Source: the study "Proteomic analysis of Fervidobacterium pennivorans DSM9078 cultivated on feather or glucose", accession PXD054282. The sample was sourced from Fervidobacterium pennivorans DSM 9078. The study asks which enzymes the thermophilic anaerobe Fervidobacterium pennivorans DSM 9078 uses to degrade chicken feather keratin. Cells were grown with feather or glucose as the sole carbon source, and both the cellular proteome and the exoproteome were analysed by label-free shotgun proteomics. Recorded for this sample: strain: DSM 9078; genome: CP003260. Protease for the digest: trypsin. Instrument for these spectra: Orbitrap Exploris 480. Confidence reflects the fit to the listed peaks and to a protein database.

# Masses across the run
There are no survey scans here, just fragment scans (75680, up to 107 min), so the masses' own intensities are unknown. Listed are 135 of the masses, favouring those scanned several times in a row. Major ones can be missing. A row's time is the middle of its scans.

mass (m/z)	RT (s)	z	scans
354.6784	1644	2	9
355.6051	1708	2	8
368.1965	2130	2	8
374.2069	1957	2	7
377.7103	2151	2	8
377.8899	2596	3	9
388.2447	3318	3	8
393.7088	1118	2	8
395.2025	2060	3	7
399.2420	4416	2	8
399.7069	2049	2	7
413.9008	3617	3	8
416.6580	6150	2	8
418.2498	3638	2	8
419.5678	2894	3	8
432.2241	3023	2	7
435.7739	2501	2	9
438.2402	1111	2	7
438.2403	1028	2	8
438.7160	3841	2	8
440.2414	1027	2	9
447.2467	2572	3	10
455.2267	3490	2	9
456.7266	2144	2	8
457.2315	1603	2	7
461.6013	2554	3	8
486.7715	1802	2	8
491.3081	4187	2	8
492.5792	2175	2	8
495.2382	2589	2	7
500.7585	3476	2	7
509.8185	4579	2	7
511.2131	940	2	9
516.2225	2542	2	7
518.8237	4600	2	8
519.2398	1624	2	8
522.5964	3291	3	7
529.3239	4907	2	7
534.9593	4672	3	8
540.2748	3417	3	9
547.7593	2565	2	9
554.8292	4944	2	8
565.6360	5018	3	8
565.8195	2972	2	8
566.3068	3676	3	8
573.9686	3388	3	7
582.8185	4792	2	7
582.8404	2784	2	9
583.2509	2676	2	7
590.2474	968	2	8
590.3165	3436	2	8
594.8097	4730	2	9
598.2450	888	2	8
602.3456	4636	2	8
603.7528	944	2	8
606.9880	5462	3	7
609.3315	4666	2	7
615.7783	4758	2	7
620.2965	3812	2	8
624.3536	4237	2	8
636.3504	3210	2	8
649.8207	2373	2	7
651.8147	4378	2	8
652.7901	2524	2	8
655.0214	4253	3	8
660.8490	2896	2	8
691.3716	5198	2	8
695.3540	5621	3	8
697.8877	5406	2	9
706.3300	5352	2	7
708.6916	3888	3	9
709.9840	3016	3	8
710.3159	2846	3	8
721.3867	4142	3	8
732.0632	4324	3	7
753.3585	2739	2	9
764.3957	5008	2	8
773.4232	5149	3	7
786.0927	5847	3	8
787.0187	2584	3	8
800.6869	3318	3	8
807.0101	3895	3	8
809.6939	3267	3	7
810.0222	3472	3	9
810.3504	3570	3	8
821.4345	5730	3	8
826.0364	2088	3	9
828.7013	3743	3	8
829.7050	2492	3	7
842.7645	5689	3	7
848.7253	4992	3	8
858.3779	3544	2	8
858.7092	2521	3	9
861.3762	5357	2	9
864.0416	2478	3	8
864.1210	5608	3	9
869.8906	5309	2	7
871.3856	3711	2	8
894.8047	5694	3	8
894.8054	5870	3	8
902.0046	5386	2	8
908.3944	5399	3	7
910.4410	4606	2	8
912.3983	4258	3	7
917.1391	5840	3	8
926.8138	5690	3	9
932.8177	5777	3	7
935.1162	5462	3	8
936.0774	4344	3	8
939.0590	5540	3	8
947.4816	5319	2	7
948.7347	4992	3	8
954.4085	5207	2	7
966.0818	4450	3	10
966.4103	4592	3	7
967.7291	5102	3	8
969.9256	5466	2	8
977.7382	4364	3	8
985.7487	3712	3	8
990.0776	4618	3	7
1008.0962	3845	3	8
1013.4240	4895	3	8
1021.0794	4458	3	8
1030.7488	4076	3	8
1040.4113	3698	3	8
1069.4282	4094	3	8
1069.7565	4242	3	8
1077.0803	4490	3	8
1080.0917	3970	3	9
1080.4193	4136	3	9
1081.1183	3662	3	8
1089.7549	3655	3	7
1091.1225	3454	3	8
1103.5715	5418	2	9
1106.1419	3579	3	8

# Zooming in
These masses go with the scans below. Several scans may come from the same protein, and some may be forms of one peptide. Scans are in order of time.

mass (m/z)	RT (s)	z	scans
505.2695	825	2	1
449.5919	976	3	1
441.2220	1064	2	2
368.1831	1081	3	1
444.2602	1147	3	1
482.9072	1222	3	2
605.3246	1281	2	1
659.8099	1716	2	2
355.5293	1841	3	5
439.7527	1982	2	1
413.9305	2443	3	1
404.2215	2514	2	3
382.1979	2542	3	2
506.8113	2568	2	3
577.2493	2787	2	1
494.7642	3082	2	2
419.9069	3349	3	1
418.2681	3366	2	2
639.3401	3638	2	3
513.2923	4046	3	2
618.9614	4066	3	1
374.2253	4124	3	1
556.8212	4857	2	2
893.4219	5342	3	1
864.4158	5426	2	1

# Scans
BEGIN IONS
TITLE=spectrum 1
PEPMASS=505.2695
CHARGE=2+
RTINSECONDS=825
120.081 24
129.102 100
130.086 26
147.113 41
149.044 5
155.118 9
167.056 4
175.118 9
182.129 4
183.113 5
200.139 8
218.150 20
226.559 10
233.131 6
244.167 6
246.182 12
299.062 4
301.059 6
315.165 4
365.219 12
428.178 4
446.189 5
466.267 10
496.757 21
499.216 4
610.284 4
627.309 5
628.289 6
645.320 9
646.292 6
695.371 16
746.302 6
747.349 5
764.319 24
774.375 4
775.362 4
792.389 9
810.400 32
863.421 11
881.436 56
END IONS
Putative peptide: KADTQTFAK (secure, 99%)
Matched peaks:
imm. F: 120.08
y1-H2O: 129.10
y1-NH3: 130.09
y1: 147.11
b2-H2O: 182.13
b2-NH3: 183.11
b2: 200.14
y2: 218.15
b3: 315.17
y3: 365.22
int(DTQT): 446.19
y4: 466.27
precursor-NH3++: 496.76
b6-H2O: 627.31
b6-NH3: 628.29
b6: 645.32
y6: 695.37
b7-H2O: 774.38
b7-NH3: 775.36
b7: 792.39
y7: 810.40
b8: 863.42
y8: 881.44

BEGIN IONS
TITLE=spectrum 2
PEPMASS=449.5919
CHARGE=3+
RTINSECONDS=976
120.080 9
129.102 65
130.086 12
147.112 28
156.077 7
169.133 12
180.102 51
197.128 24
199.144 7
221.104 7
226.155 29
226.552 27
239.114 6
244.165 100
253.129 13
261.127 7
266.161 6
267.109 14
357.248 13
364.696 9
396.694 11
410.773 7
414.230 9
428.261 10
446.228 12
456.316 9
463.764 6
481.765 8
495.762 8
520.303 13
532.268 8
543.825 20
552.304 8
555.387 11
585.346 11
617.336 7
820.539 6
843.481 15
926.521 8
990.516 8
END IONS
Putative peptide: LM(+15.99)HEHKVVLPK (secure, 99%)
Matched peaks:
y1-H2O: 129.10
y1-NH3: 130.09
y1: 147.11
b2-CH4SO: 197.13
int(VV): 199.14
y2-H2O: 226.16
int(HE-CO): 239.11
y2: 244.17
b2: 261.13
int(HK): 266.16
int(HE): 267.11
y3: 357.25
b6++: 396.69
y7++: 410.77
precursor-CH4SO+++: 428.26
b7++: 446.23
y4: 456.32
b8++: 495.76
y9++: 543.83
b9++: 552.30
y5: 555.39
y10-CH4SO++: 585.35
y10++: 617.34
y7: 820.54
b8-CH4SO: 926.52
b8: 990.52

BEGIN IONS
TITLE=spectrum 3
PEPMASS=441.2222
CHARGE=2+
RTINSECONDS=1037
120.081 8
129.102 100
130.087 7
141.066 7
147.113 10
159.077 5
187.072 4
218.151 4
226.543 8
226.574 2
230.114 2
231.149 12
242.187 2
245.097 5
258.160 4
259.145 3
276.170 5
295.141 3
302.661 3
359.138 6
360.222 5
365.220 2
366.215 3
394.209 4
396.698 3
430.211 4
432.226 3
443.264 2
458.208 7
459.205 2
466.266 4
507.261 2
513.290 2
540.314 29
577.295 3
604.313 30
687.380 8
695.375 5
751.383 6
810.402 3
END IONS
Compared with scan 1, this peptide measures about 128.09 Da lighter. Recurring here: scan 1's y1, y2, y3, y4, y6 and y7. Shifted by that mass: that scan's b3 to 187.07 (b2 here).
Putative peptide: ADTQTFAK (secure, 99%)
Matched peaks:
imm. F: 120.08
y1-H2O: 129.10
y1-NH3: 130.09
y1: 147.11
a2: 159.08
b2: 187.07
y2: 218.15
y3: 365.22
y7-H2O++: 396.70
y4: 466.27
y5-NH3: 577.30
y6: 695.38
y7: 810.40

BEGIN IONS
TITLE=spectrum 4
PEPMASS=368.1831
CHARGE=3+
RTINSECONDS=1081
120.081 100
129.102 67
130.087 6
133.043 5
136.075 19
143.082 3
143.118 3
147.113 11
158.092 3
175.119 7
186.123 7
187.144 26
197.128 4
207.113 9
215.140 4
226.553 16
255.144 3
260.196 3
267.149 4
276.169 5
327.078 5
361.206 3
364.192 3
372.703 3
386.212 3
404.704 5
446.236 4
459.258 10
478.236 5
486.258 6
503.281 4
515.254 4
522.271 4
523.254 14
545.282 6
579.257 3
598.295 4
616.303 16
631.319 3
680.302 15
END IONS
Putative peptide: FFKTEQM(+15.99)R (secure, 99%)
Matched peaks:
imm. F: 120.08
y1-NH3: 158.09
y1: 175.12
a2: 267.15
y6-CH4SO++: 372.70
y3-CH4SO: 386.21
y6++: 404.70
y7-CH4SO++: 446.24
y7++: 478.24
y4-CH4SO: 515.25
y4: 579.26
y5-CH4SO: 616.30
y5: 680.30

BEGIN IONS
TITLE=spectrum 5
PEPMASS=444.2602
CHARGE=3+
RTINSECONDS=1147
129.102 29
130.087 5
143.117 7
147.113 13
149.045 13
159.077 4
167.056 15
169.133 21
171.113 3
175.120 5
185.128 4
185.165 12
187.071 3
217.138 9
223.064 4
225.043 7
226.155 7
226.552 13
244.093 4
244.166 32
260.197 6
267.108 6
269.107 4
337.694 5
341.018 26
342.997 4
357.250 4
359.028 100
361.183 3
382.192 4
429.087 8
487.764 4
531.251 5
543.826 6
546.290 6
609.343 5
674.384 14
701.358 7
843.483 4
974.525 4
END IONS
Against scan 2, this peptide measures about 16.00 Da lighter. Recurring here: scan 2's y1, y2, y3 and y9++. Shifted by that mass, divided by the ion's charge: scan 2's b8 to 974.53, b8++ to 487.76, y10++ to 609.34.
Putative peptide: LMHEHKVVLPK (secure, 99%)
Matched peaks:
y1-H2O: 129.10
y1-NH3: 130.09
y1: 147.11
a2: 217.14
y2-H2O: 226.16
y2: 244.17
y3: 357.25
b3: 382.19
b8++: 487.76
y9++: 543.83
y10++: 609.34
b8: 974.53

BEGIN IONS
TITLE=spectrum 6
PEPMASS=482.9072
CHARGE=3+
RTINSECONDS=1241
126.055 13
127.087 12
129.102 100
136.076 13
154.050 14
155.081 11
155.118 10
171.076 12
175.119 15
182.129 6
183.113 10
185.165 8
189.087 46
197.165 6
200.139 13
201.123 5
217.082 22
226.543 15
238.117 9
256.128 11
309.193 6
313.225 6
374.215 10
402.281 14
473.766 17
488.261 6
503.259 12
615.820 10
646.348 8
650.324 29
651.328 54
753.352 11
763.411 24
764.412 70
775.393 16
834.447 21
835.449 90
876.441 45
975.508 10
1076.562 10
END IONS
Putative peptide: SEGPTVTEEDVRK (secure, 99%)
Matched peaks:
y1-H2O: 129.10
a2: 189.09
b2: 217.08
int(GPT-H2O): 238.12
int(GPT): 256.13
y3: 402.28
y8++: 488.26
y11++: 615.82
y5: 646.35
y6: 775.39
y7: 876.44
y8: 975.51
y9: 1076.56

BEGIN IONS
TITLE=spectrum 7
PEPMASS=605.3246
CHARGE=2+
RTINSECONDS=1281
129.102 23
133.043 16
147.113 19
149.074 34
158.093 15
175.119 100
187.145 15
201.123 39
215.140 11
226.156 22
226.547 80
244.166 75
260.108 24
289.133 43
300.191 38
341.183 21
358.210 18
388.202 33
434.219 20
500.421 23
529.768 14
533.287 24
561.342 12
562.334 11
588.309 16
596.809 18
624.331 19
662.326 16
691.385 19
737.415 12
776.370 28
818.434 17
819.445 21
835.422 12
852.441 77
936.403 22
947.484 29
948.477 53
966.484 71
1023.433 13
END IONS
Putative peptide: RPC(+57.02)PIIDNPK (secure, 99%)
Matched peaks:
y1-H2O: 129.10
imm. C(cam): 133.04
y1: 147.11
y2-H2O: 226.16
y2: 244.17
y3-NH3: 341.18
y3: 358.21
precursor-NH3++: 596.81
b5: 624.33
b6: 737.42
b7-NH3: 835.42
b7: 852.44
b8-H2O: 948.48
b8: 966.48

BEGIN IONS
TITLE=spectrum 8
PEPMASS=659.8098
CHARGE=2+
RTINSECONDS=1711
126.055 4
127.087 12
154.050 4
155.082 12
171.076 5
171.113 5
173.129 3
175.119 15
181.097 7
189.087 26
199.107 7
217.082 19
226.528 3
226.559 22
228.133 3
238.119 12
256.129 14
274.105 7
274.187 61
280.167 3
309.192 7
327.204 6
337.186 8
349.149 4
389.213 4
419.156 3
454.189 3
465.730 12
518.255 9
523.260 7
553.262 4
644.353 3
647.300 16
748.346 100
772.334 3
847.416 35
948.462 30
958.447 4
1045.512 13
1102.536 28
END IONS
Against scan 6, this peptide measures about 128.09 Da lighter. The peaks in common include that scan's b2. Moved by the same mass: scan 6's y3 to 274.19 (y2 here), y5 to 518.26 (y4 here), y6 to 647.30 (y5 here), y7 to 748.35 (y6 here), y8 to 847.42 (y7 here).
Putative peptide: SEGPTVTEEDVR (secure, 99%)
Matched peaks:
int(GP-CO): 127.09
int(GP): 155.08
int(PT-CO): 171.11
y1: 175.12
int(PT-H2O): 181.10
a2: 189.09
int(PT): 199.11
b2: 217.08
int(GPT-H2O): 238.12
int(GPT): 256.13
b3: 274.11
y2: 274.19
y3: 389.21
b5-H2O: 454.19
y8-H2O++: 465.73
y4: 518.26
y9++: 523.26
b6-H2O: 553.26
y5: 647.30
y6: 748.35
y7: 847.42
y8: 948.46
y9: 1045.51
y10: 1102.54

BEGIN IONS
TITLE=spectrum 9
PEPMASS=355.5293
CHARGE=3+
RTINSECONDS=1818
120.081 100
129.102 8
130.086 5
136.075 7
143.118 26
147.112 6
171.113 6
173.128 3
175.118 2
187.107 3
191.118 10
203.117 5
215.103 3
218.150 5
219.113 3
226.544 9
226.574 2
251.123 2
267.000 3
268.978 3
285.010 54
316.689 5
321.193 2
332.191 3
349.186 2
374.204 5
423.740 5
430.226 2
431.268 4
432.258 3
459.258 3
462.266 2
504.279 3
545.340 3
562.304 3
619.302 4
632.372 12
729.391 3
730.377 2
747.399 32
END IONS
Putative peptide: FAVDSIREK (secure, 99%)
Matched peaks:
imm. F: 120.08
y1-H2O: 129.10
y1-NH3: 130.09
int(AV-CO): 143.12
y1: 147.11
int(AV): 171.11
int(VD-CO): 187.11
a2: 191.12
int(VD): 215.10
b2: 219.11
y5++: 316.69
y6++: 374.20
y7++: 423.74
y3: 432.26
y8++: 459.26
y4: 545.34
y5: 632.37
y6-H2O: 729.39
y6-NH3: 730.38
y6: 747.40

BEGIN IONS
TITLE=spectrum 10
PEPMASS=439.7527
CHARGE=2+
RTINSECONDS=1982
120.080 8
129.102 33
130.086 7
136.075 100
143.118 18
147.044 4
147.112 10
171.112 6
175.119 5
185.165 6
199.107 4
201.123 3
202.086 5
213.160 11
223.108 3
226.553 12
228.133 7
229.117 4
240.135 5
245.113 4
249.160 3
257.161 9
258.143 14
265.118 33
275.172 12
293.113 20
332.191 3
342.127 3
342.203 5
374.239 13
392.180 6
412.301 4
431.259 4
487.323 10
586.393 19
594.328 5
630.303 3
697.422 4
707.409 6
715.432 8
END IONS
Putative peptide: YEVLVQK (secure, 99%)
Matched peaks:
y1-H2O: 129.10
y1-NH3: 130.09
imm. Y: 136.08
y1: 147.11
int(VL-CO): 185.17
int(EV-CO): 201.12
int(VL): 213.16
int(VQ): 228.13
int(EV): 229.12
y2-H2O: 257.16
y2-NH3: 258.14
a2: 265.12
y2: 275.17
b2: 293.11
int(EVL): 342.20
y3: 374.24
b3: 392.18
y4: 487.32
y5: 586.39
y6-H2O: 697.42
y6: 715.43

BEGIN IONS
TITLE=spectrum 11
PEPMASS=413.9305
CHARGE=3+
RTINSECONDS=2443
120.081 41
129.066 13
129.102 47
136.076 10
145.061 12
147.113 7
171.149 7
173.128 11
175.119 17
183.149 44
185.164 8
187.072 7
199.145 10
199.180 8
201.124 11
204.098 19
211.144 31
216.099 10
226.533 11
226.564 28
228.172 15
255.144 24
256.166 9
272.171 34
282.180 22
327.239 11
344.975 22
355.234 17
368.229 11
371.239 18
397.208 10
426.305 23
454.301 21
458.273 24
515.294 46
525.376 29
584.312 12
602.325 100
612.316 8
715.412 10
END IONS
Putative peptide: VKVVVISGSVPR (secure, 99%)
Matched peaks:
int(SG): 145.06
int(VV-CO): 171.15
int(IS-CO): 173.13
y1: 175.12
int(VV): 199.15
int(IS): 201.12
b2-NH3: 211.14
b2: 228.17
y2-NH3: 255.14
y2: 272.17
b3: 327.24
y3: 371.24
b4: 426.31
y4: 458.27
y5: 515.29
b5: 525.38
y6-H2O: 584.31
y6: 602.33
y7: 715.41

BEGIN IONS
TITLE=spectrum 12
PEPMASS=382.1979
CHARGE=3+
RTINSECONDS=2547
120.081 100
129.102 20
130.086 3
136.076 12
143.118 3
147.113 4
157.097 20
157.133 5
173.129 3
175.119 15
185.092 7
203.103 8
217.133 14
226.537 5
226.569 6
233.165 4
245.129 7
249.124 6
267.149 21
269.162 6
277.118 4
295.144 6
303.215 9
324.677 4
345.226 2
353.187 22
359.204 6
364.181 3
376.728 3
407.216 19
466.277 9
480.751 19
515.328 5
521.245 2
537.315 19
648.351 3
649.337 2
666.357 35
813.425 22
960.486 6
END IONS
Putative peptide: SPFFEAYKR (secure, 99%)
Matched peaks:
imm. F: 120.08
imm. Y: 136.08
a2: 157.10
y1: 175.12
b2: 185.09
int(PF-CO): 217.13
int(PF): 245.13
int(FE-CO): 249.12
int(FF-CO): 267.15
y4++: 269.16
int(FE): 277.12
int(FF): 295.14
y2: 303.22
y5-H2O++: 324.68
y8+++: 353.19
y6++: 407.22
y3: 466.28
y7++: 480.75
y4: 537.32
y5-H2O: 648.35
y5: 666.36
y6: 813.43
y7: 960.49

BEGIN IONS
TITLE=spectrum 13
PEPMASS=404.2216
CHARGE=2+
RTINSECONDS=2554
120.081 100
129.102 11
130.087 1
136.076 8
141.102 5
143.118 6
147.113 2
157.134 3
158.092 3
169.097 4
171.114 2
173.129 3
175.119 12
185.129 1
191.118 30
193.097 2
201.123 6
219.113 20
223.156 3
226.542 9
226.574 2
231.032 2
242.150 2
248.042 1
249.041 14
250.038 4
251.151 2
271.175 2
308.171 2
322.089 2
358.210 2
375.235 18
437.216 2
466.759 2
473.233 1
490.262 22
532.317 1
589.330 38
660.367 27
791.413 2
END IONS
Relative to scan 9, the neutral mass is about 257.14 Da lighter. Shared peaks include that scan's b2. Moved by the same mass: that scan's y3 to 175.12 (y1 here), y5 to 375.24 (y3 here), y6 to 490.26 (y4 here).
Putative peptide: FAVDSIR (secure, 99%)
Matched peaks:
imm. F: 120.08
int(AV-CO): 143.12
y1-NH3: 158.09
int(AV): 171.11
int(SI-CO): 173.13
y1: 175.12
a2: 191.12
int(SI): 201.12
b2: 219.11
y2-NH3: 271.18
y3-NH3: 358.21
y3: 375.24
y4-NH3: 473.23
y4: 490.26
y5: 589.33
y6: 660.37

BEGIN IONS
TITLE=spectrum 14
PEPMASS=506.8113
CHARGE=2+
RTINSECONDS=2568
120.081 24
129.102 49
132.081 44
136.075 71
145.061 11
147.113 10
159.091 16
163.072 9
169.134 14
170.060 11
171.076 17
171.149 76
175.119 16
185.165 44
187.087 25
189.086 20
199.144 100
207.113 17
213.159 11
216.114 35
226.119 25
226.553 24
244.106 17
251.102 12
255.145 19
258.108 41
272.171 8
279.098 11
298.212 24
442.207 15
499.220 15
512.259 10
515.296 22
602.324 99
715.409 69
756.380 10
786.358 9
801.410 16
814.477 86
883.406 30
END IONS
Against scan 11, this peptide measures about 227.16 Da lighter. Shared peaks include that scan's y1, y2, y5, y6 and y7. Shifted by that mass: scan 11's b4 to 199.14 (b2 here), b5 to 298.21 (b3 here).
Putative peptide: VVVISGSVPR (secure, 99%)
Matched peaks:
int(SG): 145.06
a2: 171.15
y1: 175.12
int(VI-CO): 185.17
b2: 199.14
int(VI): 213.16
y2-NH3: 255.15
y2: 272.17
b3: 298.21
y5: 515.30
y6: 602.32
y7: 715.41
y8: 814.48

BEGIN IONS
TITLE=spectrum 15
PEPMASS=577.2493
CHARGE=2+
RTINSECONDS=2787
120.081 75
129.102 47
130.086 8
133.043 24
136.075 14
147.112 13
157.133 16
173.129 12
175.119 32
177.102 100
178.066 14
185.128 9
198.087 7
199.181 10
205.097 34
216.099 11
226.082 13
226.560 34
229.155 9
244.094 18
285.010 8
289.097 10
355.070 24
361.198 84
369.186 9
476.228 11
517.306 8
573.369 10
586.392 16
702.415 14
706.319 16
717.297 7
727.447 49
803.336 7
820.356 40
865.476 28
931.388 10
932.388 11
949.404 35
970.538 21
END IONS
Putative peptide: GFENETDWR (secure, 99%)
Matched peaks:
imm. F: 120.08
y1: 175.12
a2: 177.10
b2: 205.10
int(EN-CO): 216.10
int(EN-H2O): 226.08
int(EN): 244.09
y2: 361.20
y3: 476.23
y5: 706.32
y6-NH3: 803.34
y6: 820.36
y7-H2O: 931.39
y7-NH3: 932.39
y7: 949.40

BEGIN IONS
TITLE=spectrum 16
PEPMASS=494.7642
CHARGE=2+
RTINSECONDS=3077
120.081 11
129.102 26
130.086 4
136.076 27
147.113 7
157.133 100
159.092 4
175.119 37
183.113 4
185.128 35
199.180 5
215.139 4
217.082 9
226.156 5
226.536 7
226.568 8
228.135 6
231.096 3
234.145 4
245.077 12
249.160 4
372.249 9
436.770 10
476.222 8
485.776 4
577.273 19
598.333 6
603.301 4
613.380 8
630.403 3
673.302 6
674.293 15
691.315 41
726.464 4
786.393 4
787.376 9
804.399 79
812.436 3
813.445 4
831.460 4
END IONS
Putative peptide: AILNTWDR (secure, 99%)
Matched peaks:
a2: 157.13
imm. W: 159.09
y1: 175.12
b2: 185.13
int(LN): 228.14
y3: 476.22
y4: 577.27
y5-H2O: 673.30
y5-NH3: 674.29
y5: 691.32
y6-H2O: 786.39
y6-NH3: 787.38
y6: 804.40

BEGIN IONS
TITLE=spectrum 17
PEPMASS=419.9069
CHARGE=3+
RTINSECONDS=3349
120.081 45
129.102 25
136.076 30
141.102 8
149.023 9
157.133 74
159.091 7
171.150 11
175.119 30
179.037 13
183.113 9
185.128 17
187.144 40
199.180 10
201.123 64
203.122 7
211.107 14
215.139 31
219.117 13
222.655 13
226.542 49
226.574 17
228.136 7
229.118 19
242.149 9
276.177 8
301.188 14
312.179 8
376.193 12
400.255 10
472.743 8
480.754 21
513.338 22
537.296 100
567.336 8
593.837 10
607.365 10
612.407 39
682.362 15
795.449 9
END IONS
Putative peptide: AILNTWDRLR (secure, 99%)
Matched peaks:
a2: 157.13
imm. W: 159.09
y1: 175.12
b2: 185.13
y3++: 222.66
y7++: 480.75
y8++: 537.30
y9++: 593.84
b6-NH3: 682.36
Further peaks fit a co-eluting peptide: DLVLVGPK, 2+, precursor 420.76. Ions: b2 229.12, y3 301.19, y4 400.26, y5 513.34, y6 612.41

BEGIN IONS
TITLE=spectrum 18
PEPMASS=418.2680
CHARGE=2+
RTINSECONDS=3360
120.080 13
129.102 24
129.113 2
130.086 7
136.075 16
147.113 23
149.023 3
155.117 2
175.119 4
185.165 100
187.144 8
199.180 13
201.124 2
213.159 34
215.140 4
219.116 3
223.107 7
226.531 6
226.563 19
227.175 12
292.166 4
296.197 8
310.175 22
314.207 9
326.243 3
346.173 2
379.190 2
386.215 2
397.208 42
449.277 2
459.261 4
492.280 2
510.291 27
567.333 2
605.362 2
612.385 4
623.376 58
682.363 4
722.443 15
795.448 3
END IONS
Putative peptide: LVILSYK (secure, 99%)
Matched peaks:
y1-H2O: 129.10
y1-NH3: 130.09
imm. Y: 136.08
y1: 147.11
a2: 185.17
int(IL-CO): 199.18
int(LS): 201.12
b2: 213.16
int(IL): 227.18
y2-H2O: 292.17
int(ILS-H2O): 296.20
y2: 310.18
int(ILS): 314.21
b3: 326.24
y3: 397.21
y4-H2O: 492.28
y4: 510.29
y5-H2O: 605.36
y5: 623.38
y6: 722.44

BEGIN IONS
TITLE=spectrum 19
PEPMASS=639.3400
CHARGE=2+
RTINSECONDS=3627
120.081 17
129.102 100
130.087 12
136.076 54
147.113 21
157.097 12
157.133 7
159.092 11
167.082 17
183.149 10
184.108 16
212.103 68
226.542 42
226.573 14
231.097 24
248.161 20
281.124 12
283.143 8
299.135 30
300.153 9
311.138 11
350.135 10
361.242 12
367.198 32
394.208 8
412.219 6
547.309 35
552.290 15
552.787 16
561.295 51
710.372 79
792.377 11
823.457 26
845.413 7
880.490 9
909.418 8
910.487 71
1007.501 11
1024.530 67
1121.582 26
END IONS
Putative peptide: GVPNSIYGELTK (secure, 99%)
Matched peaks:
a2: 129.10
y1-NH3: 130.09
imm. Y: 136.08
y1: 147.11
b2: 157.10
int(PN-CO): 184.11
int(PN): 212.10
y2: 248.16
int(PNS-H2O): 281.12
int(PNS): 299.14
int(GEL): 300.15
int(YGE): 350.14
y3: 361.24
int(PNSI): 412.22
y5: 547.31
y10-H2O++: 552.29
y10-NH3++: 552.79
y10++: 561.30
y6: 710.37
y7: 823.46
y8: 910.49
y9-NH3: 1007.50
y9: 1024.53
y10: 1121.58

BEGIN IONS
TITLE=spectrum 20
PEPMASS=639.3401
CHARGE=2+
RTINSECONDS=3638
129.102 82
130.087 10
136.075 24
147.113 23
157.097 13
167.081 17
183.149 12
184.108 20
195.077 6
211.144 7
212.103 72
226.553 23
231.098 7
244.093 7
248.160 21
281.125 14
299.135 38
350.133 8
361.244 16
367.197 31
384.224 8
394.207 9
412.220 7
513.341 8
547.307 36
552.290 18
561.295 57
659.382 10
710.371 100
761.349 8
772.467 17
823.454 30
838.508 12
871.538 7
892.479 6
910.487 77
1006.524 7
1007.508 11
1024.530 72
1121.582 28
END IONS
Same precursor as scan 19 and at about the same time. The peaks in common include scan 19's y3, y5, y6, y7, y8, y9, y10 and y10++.
Putative peptide: GVPNSIYGELTK (secure, 99%)
Matched peaks:
a2: 129.10
y1-NH3: 130.09
imm. Y: 136.08
y1: 147.11
b2: 157.10
int(PN-CO): 184.11
int(PN): 212.10
y2: 248.16
int(PNS-H2O): 281.13
int(PNS): 299.14
int(YGE): 350.13
y3: 361.24
int(PNSI): 412.22
y5: 547.31
y10-H2O++: 552.29
y10++: 561.30
y6: 710.37
y7: 823.45
y8-H2O: 892.48
y8: 910.49
y9-H2O: 1006.52
y9-NH3: 1007.51
y9: 1024.53
y10: 1121.58

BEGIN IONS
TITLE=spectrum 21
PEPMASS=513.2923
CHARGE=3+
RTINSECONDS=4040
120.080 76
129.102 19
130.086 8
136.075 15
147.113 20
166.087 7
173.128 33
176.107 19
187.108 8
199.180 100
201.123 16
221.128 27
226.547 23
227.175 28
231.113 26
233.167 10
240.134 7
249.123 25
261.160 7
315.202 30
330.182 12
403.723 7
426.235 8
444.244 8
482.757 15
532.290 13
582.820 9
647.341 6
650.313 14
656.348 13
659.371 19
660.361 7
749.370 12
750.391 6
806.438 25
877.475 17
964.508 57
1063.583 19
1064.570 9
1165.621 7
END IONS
Putative peptide: LLFTVSAFSKEPAK (secure, 99%)
Matched peaks:
imm. F: 120.08
y1-H2O: 129.10
y1-NH3: 130.09
y1: 147.11
int(VS): 187.11
a2: 199.18
y2-NH3: 201.12
int(FT-CO): 221.13
b2: 227.18
int(FT-H2O): 231.11
int(LF-CO): 233.17
int(FT): 249.12
int(LF): 261.16
y3: 315.20
y7++: 403.72
y4-H2O: 426.24
y4: 444.24
y9++: 482.76
y10++: 532.29
y11++: 582.82
y12-H2O++: 647.34
y12++: 656.35
y6: 659.37
y7: 806.44
y8: 877.48
y9: 964.51
y10: 1063.58

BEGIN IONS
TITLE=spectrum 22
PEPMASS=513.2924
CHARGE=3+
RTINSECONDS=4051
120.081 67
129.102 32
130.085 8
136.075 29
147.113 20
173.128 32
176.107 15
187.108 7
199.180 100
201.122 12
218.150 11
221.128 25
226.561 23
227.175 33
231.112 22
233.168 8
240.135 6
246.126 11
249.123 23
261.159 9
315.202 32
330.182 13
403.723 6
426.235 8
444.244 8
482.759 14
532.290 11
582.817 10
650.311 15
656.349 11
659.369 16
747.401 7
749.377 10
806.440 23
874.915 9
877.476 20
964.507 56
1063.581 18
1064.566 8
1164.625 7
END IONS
Same precursor as scan 21 and at about the same time. The peaks in common include that scan's y7++, y8, y9, y9++, y10, y10++, y11++ and y12++.
Putative peptide: LLFTVSAFSKEPAK (secure, 99%)
Matched peaks:
imm. F: 120.08
y1-H2O: 129.10
y1-NH3: 130.09
y1: 147.11
int(VS): 187.11
a2: 199.18
y2-NH3: 201.12
y2: 218.15
int(FT-CO): 221.13
b2: 227.18
int(FT-H2O): 231.11
int(FT): 249.12
int(LF): 261.16
y3: 315.20
y7++: 403.72
y4-H2O: 426.24
y4: 444.24
y9++: 482.76
y10++: 532.29
y11++: 582.82
y12++: 656.35
y6: 659.37
y7: 806.44
y8: 877.48
y9: 964.51
y10: 1063.58
y11: 1164.63

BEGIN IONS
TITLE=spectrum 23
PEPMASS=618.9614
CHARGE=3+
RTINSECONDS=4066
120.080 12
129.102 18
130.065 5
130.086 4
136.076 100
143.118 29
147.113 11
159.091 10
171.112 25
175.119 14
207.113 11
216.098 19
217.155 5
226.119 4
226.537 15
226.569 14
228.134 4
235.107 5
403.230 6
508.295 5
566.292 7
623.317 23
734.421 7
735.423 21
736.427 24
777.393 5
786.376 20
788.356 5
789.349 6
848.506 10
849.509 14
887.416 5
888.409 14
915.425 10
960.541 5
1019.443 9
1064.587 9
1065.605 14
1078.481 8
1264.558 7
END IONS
Putative peptide: YADKLWYEYGYVER (secure, 99%)
Matched peaks:
imm. Y: 136.08
imm. W: 159.09
y1: 175.12
a2: 207.11
b2: 235.11
y3: 403.23
y4: 566.29
y5: 623.32
b6: 777.39
y6: 786.38
y7: 915.43
y8: 1078.48
y9: 1264.56

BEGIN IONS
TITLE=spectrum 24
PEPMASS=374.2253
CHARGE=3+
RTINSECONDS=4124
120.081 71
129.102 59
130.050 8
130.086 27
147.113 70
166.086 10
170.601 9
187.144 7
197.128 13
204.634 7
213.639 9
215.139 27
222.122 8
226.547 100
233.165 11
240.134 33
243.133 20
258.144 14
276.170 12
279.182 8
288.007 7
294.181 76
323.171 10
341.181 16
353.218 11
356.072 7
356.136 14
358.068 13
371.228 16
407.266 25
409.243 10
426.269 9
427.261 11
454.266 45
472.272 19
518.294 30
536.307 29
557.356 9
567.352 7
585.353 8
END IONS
Putative peptide: EKTLLEIFK (secure, 99%)
Matched peaks:
imm. F: 120.08
y1-H2O: 129.10
y1-NH3: 130.09
y1: 147.11
int(TL-CO): 187.14
int(TL-H2O): 197.13
int(TL): 215.14
b2-H2O: 240.13
int(LE): 243.13
b2: 258.14
y2-H2O: 276.17
y2: 294.18
b3-H2O: 341.18
y3: 407.27
b4-H2O: 454.27
b4: 472.27
y4-H2O: 518.29
y4: 536.31
b5-H2O: 567.35

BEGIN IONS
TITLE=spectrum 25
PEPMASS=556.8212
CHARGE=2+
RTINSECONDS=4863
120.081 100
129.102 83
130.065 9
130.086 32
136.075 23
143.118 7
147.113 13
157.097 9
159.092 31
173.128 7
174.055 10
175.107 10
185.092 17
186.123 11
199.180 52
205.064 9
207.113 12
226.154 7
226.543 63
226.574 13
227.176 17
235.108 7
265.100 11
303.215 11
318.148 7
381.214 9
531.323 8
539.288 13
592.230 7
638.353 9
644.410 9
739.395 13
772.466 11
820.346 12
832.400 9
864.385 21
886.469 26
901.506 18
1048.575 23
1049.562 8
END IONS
Compared with scan 21, the neutral mass is about 425.23 Da lighter. Recurring here: that scan's b2 and y1. Moved by the same mass: scan 21's y7 to 381.21 (y3 here), y9 to 539.29 (y5 here), y10 to 638.35 (y6 here).
Putative peptide: LLFTVSAFSK (secure, 99%)
Matched peaks:
imm. F: 120.08
y1-H2O: 129.10
y1-NH3: 130.09
y1: 147.11
a2: 199.18
b2: 227.18
y3: 381.21
y5: 539.29
y6: 638.35
y7: 739.40
y8: 886.47
Further peaks fit a co-eluting peptide: TTAYSVFEQLVEKR, 3+, precursor 557.63. Ions: y2 303.22, y4 531.32, y5 644.41, y6 772.47, y8 1048.58

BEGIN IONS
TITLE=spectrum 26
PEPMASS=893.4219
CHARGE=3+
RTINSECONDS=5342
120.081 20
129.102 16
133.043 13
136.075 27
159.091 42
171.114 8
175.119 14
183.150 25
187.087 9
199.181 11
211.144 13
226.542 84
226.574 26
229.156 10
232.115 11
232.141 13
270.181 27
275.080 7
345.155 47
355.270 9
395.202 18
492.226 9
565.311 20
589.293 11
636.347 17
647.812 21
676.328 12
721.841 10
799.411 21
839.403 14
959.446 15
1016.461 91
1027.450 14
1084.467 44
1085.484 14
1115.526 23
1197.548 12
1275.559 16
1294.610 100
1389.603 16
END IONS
Putative peptide: LGVISPTYAC(+57.02)NLNC(+57.02)VGC(+57.02)YAGLYGR (secure, 99%)
Matched peaks:
imm. C(cam): 133.04
imm. Y: 136.08
b2: 171.11
y1: 175.12
y2: 232.14
b3: 270.18
y3: 395.20
y5: 565.31
y6: 636.35
y7: 799.41
y8: 959.45
y9: 1016.46
y10: 1115.53
y11: 1275.56
y12: 1389.60
Further peaks fit a co-eluting peptide: TGWFPIGGMYSPETSR, 2+, precursor 893.42. Ions: b3 345.16, b4 492.23, y5 589.29, y6 676.33, y9 1027.45, y10 1084.47, b11 1197.55, y12 1294.61

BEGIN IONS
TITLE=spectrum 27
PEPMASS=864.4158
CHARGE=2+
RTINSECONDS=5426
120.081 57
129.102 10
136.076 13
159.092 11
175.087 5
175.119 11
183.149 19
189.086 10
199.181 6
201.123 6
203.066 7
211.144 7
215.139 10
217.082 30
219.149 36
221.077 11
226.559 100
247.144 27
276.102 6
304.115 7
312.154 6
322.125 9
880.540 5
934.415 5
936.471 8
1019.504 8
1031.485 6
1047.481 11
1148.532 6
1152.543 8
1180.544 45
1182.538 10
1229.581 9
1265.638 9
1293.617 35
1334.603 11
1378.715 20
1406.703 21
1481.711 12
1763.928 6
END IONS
Putative peptide: FVFWEARDEIITDS (secure, 99%)
Matched peaks:
imm. F: 120.08
imm. W: 159.09
int(TD-CO): 189.09
y2-H2O: 203.07
int(IT): 215.14
int(TD): 217.08
a2: 219.15
y2: 221.08
b2: 247.14
y3-H2O: 304.12
y3: 322.13
b7: 936.47
y9: 1019.50
y10: 1148.53
a9: 1152.54
b9: 1180.54
a10: 1265.64
b10: 1293.62
y11: 1334.60
a11: 1378.72
b11: 1406.70
y12: 1481.71

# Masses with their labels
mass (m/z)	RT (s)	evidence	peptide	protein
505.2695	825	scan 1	KADTQTFAK	Fe-S oxidoreductase (H9UAL1)
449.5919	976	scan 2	LM(+15.99)HEHKVVLPK	Fe-S oxidoreductase (H9UAL1)
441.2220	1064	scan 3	ADTQTFAK	Fe-S oxidoreductase (H9UAL1)
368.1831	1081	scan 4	FFKTEQM(+15.99)R	Fe-S oxidoreductase (H9UAL1)
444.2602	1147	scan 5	LMHEHKVVLPK	Fe-S oxidoreductase (H9UAL1)
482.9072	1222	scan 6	SEGPTVTEEDVRK	Fructose-1-phosphate kinase/fructose-6-phosphate kinase (H9UCE2)
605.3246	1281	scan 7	RPC(+57.02)PIIDNPK	Fe-S oxidoreductase (H9UAL1)
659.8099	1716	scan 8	SEGPTVTEEDVR	Fructose-1-phosphate kinase/fructose-6-phosphate kinase (H9UCE2)
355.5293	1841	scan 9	FAVDSIREK	Fe-S oxidoreductase (H9UAL1)
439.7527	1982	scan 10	YEVLVQK	Fructose-1-phosphate kinase/fructose-6-phosphate kinase (H9UCE2)
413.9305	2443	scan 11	VKVVVISGSVPR	Fructose-1-phosphate kinase/fructose-6-phosphate kinase (H9UCE2)
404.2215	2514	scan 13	FAVDSIR	Fe-S oxidoreductase (H9UAL1)
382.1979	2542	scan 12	SPFFEAYKR	Fe-S oxidoreductase (H9UAL1)
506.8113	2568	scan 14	VVVISGSVPR	Fructose-1-phosphate kinase/fructose-6-phosphate kinase (H9UCE2)
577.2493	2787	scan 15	GFENETDWR	Fe-S oxidoreductase (H9UAL1)
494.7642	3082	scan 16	AILNTWDR	Fe-S oxidoreductase (H9UAL1)
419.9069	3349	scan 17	AILNTWDRLR	Fe-S oxidoreductase (H9UAL1)
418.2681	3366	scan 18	LVILSYK	Fructose-1-phosphate kinase/fructose-6-phosphate kinase (H9UCE2)
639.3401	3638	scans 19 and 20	GVPNSIYGELTK	Fructose-1-phosphate kinase/fructose-6-phosphate kinase (H9UCE2)
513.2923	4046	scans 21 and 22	LLFTVSAFSKEPAK	Fe-S oxidoreductase (H9UAL1)
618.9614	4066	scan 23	YADKLWYEYGYVER	Fe-S oxidoreductase (H9UAL1)
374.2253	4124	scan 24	EKTLLEIFK	Fe-S oxidoreductase (H9UAL1)
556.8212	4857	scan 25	LLFTVSAFSK	Fe-S oxidoreductase (H9UAL1)
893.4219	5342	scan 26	LGVISPTYAC(+57.02)NLNC(+57.02)VGC(+57.02)YAGLYGR	Fe-S oxidoreductase (H9UAL1)
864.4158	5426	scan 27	FVFWEARDEIITDS	Fructose-1-phosphate kinase/fructose-6-phosphate kinase (H9UCE2)

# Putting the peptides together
- Scans 1, 2, 3, 4, 5, 7, 9, 12, 13, 15, 16, 17, 21, 22, 23, 24, 25 and 26: 16 peptides of Fe-S oxidoreductase (Ferpe_0414, H9UAL1). These scans cover residues 24-46, 100-134, 214-222, 230-239, 303-310, 355-379, 389-398 and 437-450 of its 482 residues.
- Scans 6, 8, 10, 11, 14, 18, 19, 20 and 27: 8 peptides of Fructose-1-phosphate kinase/fructose-6-phosphate kinase (Ferpe_1080, H9UCE2). These scans cover residues 111-123, 128-158, 166-179 and 223-229 of its 317 residues.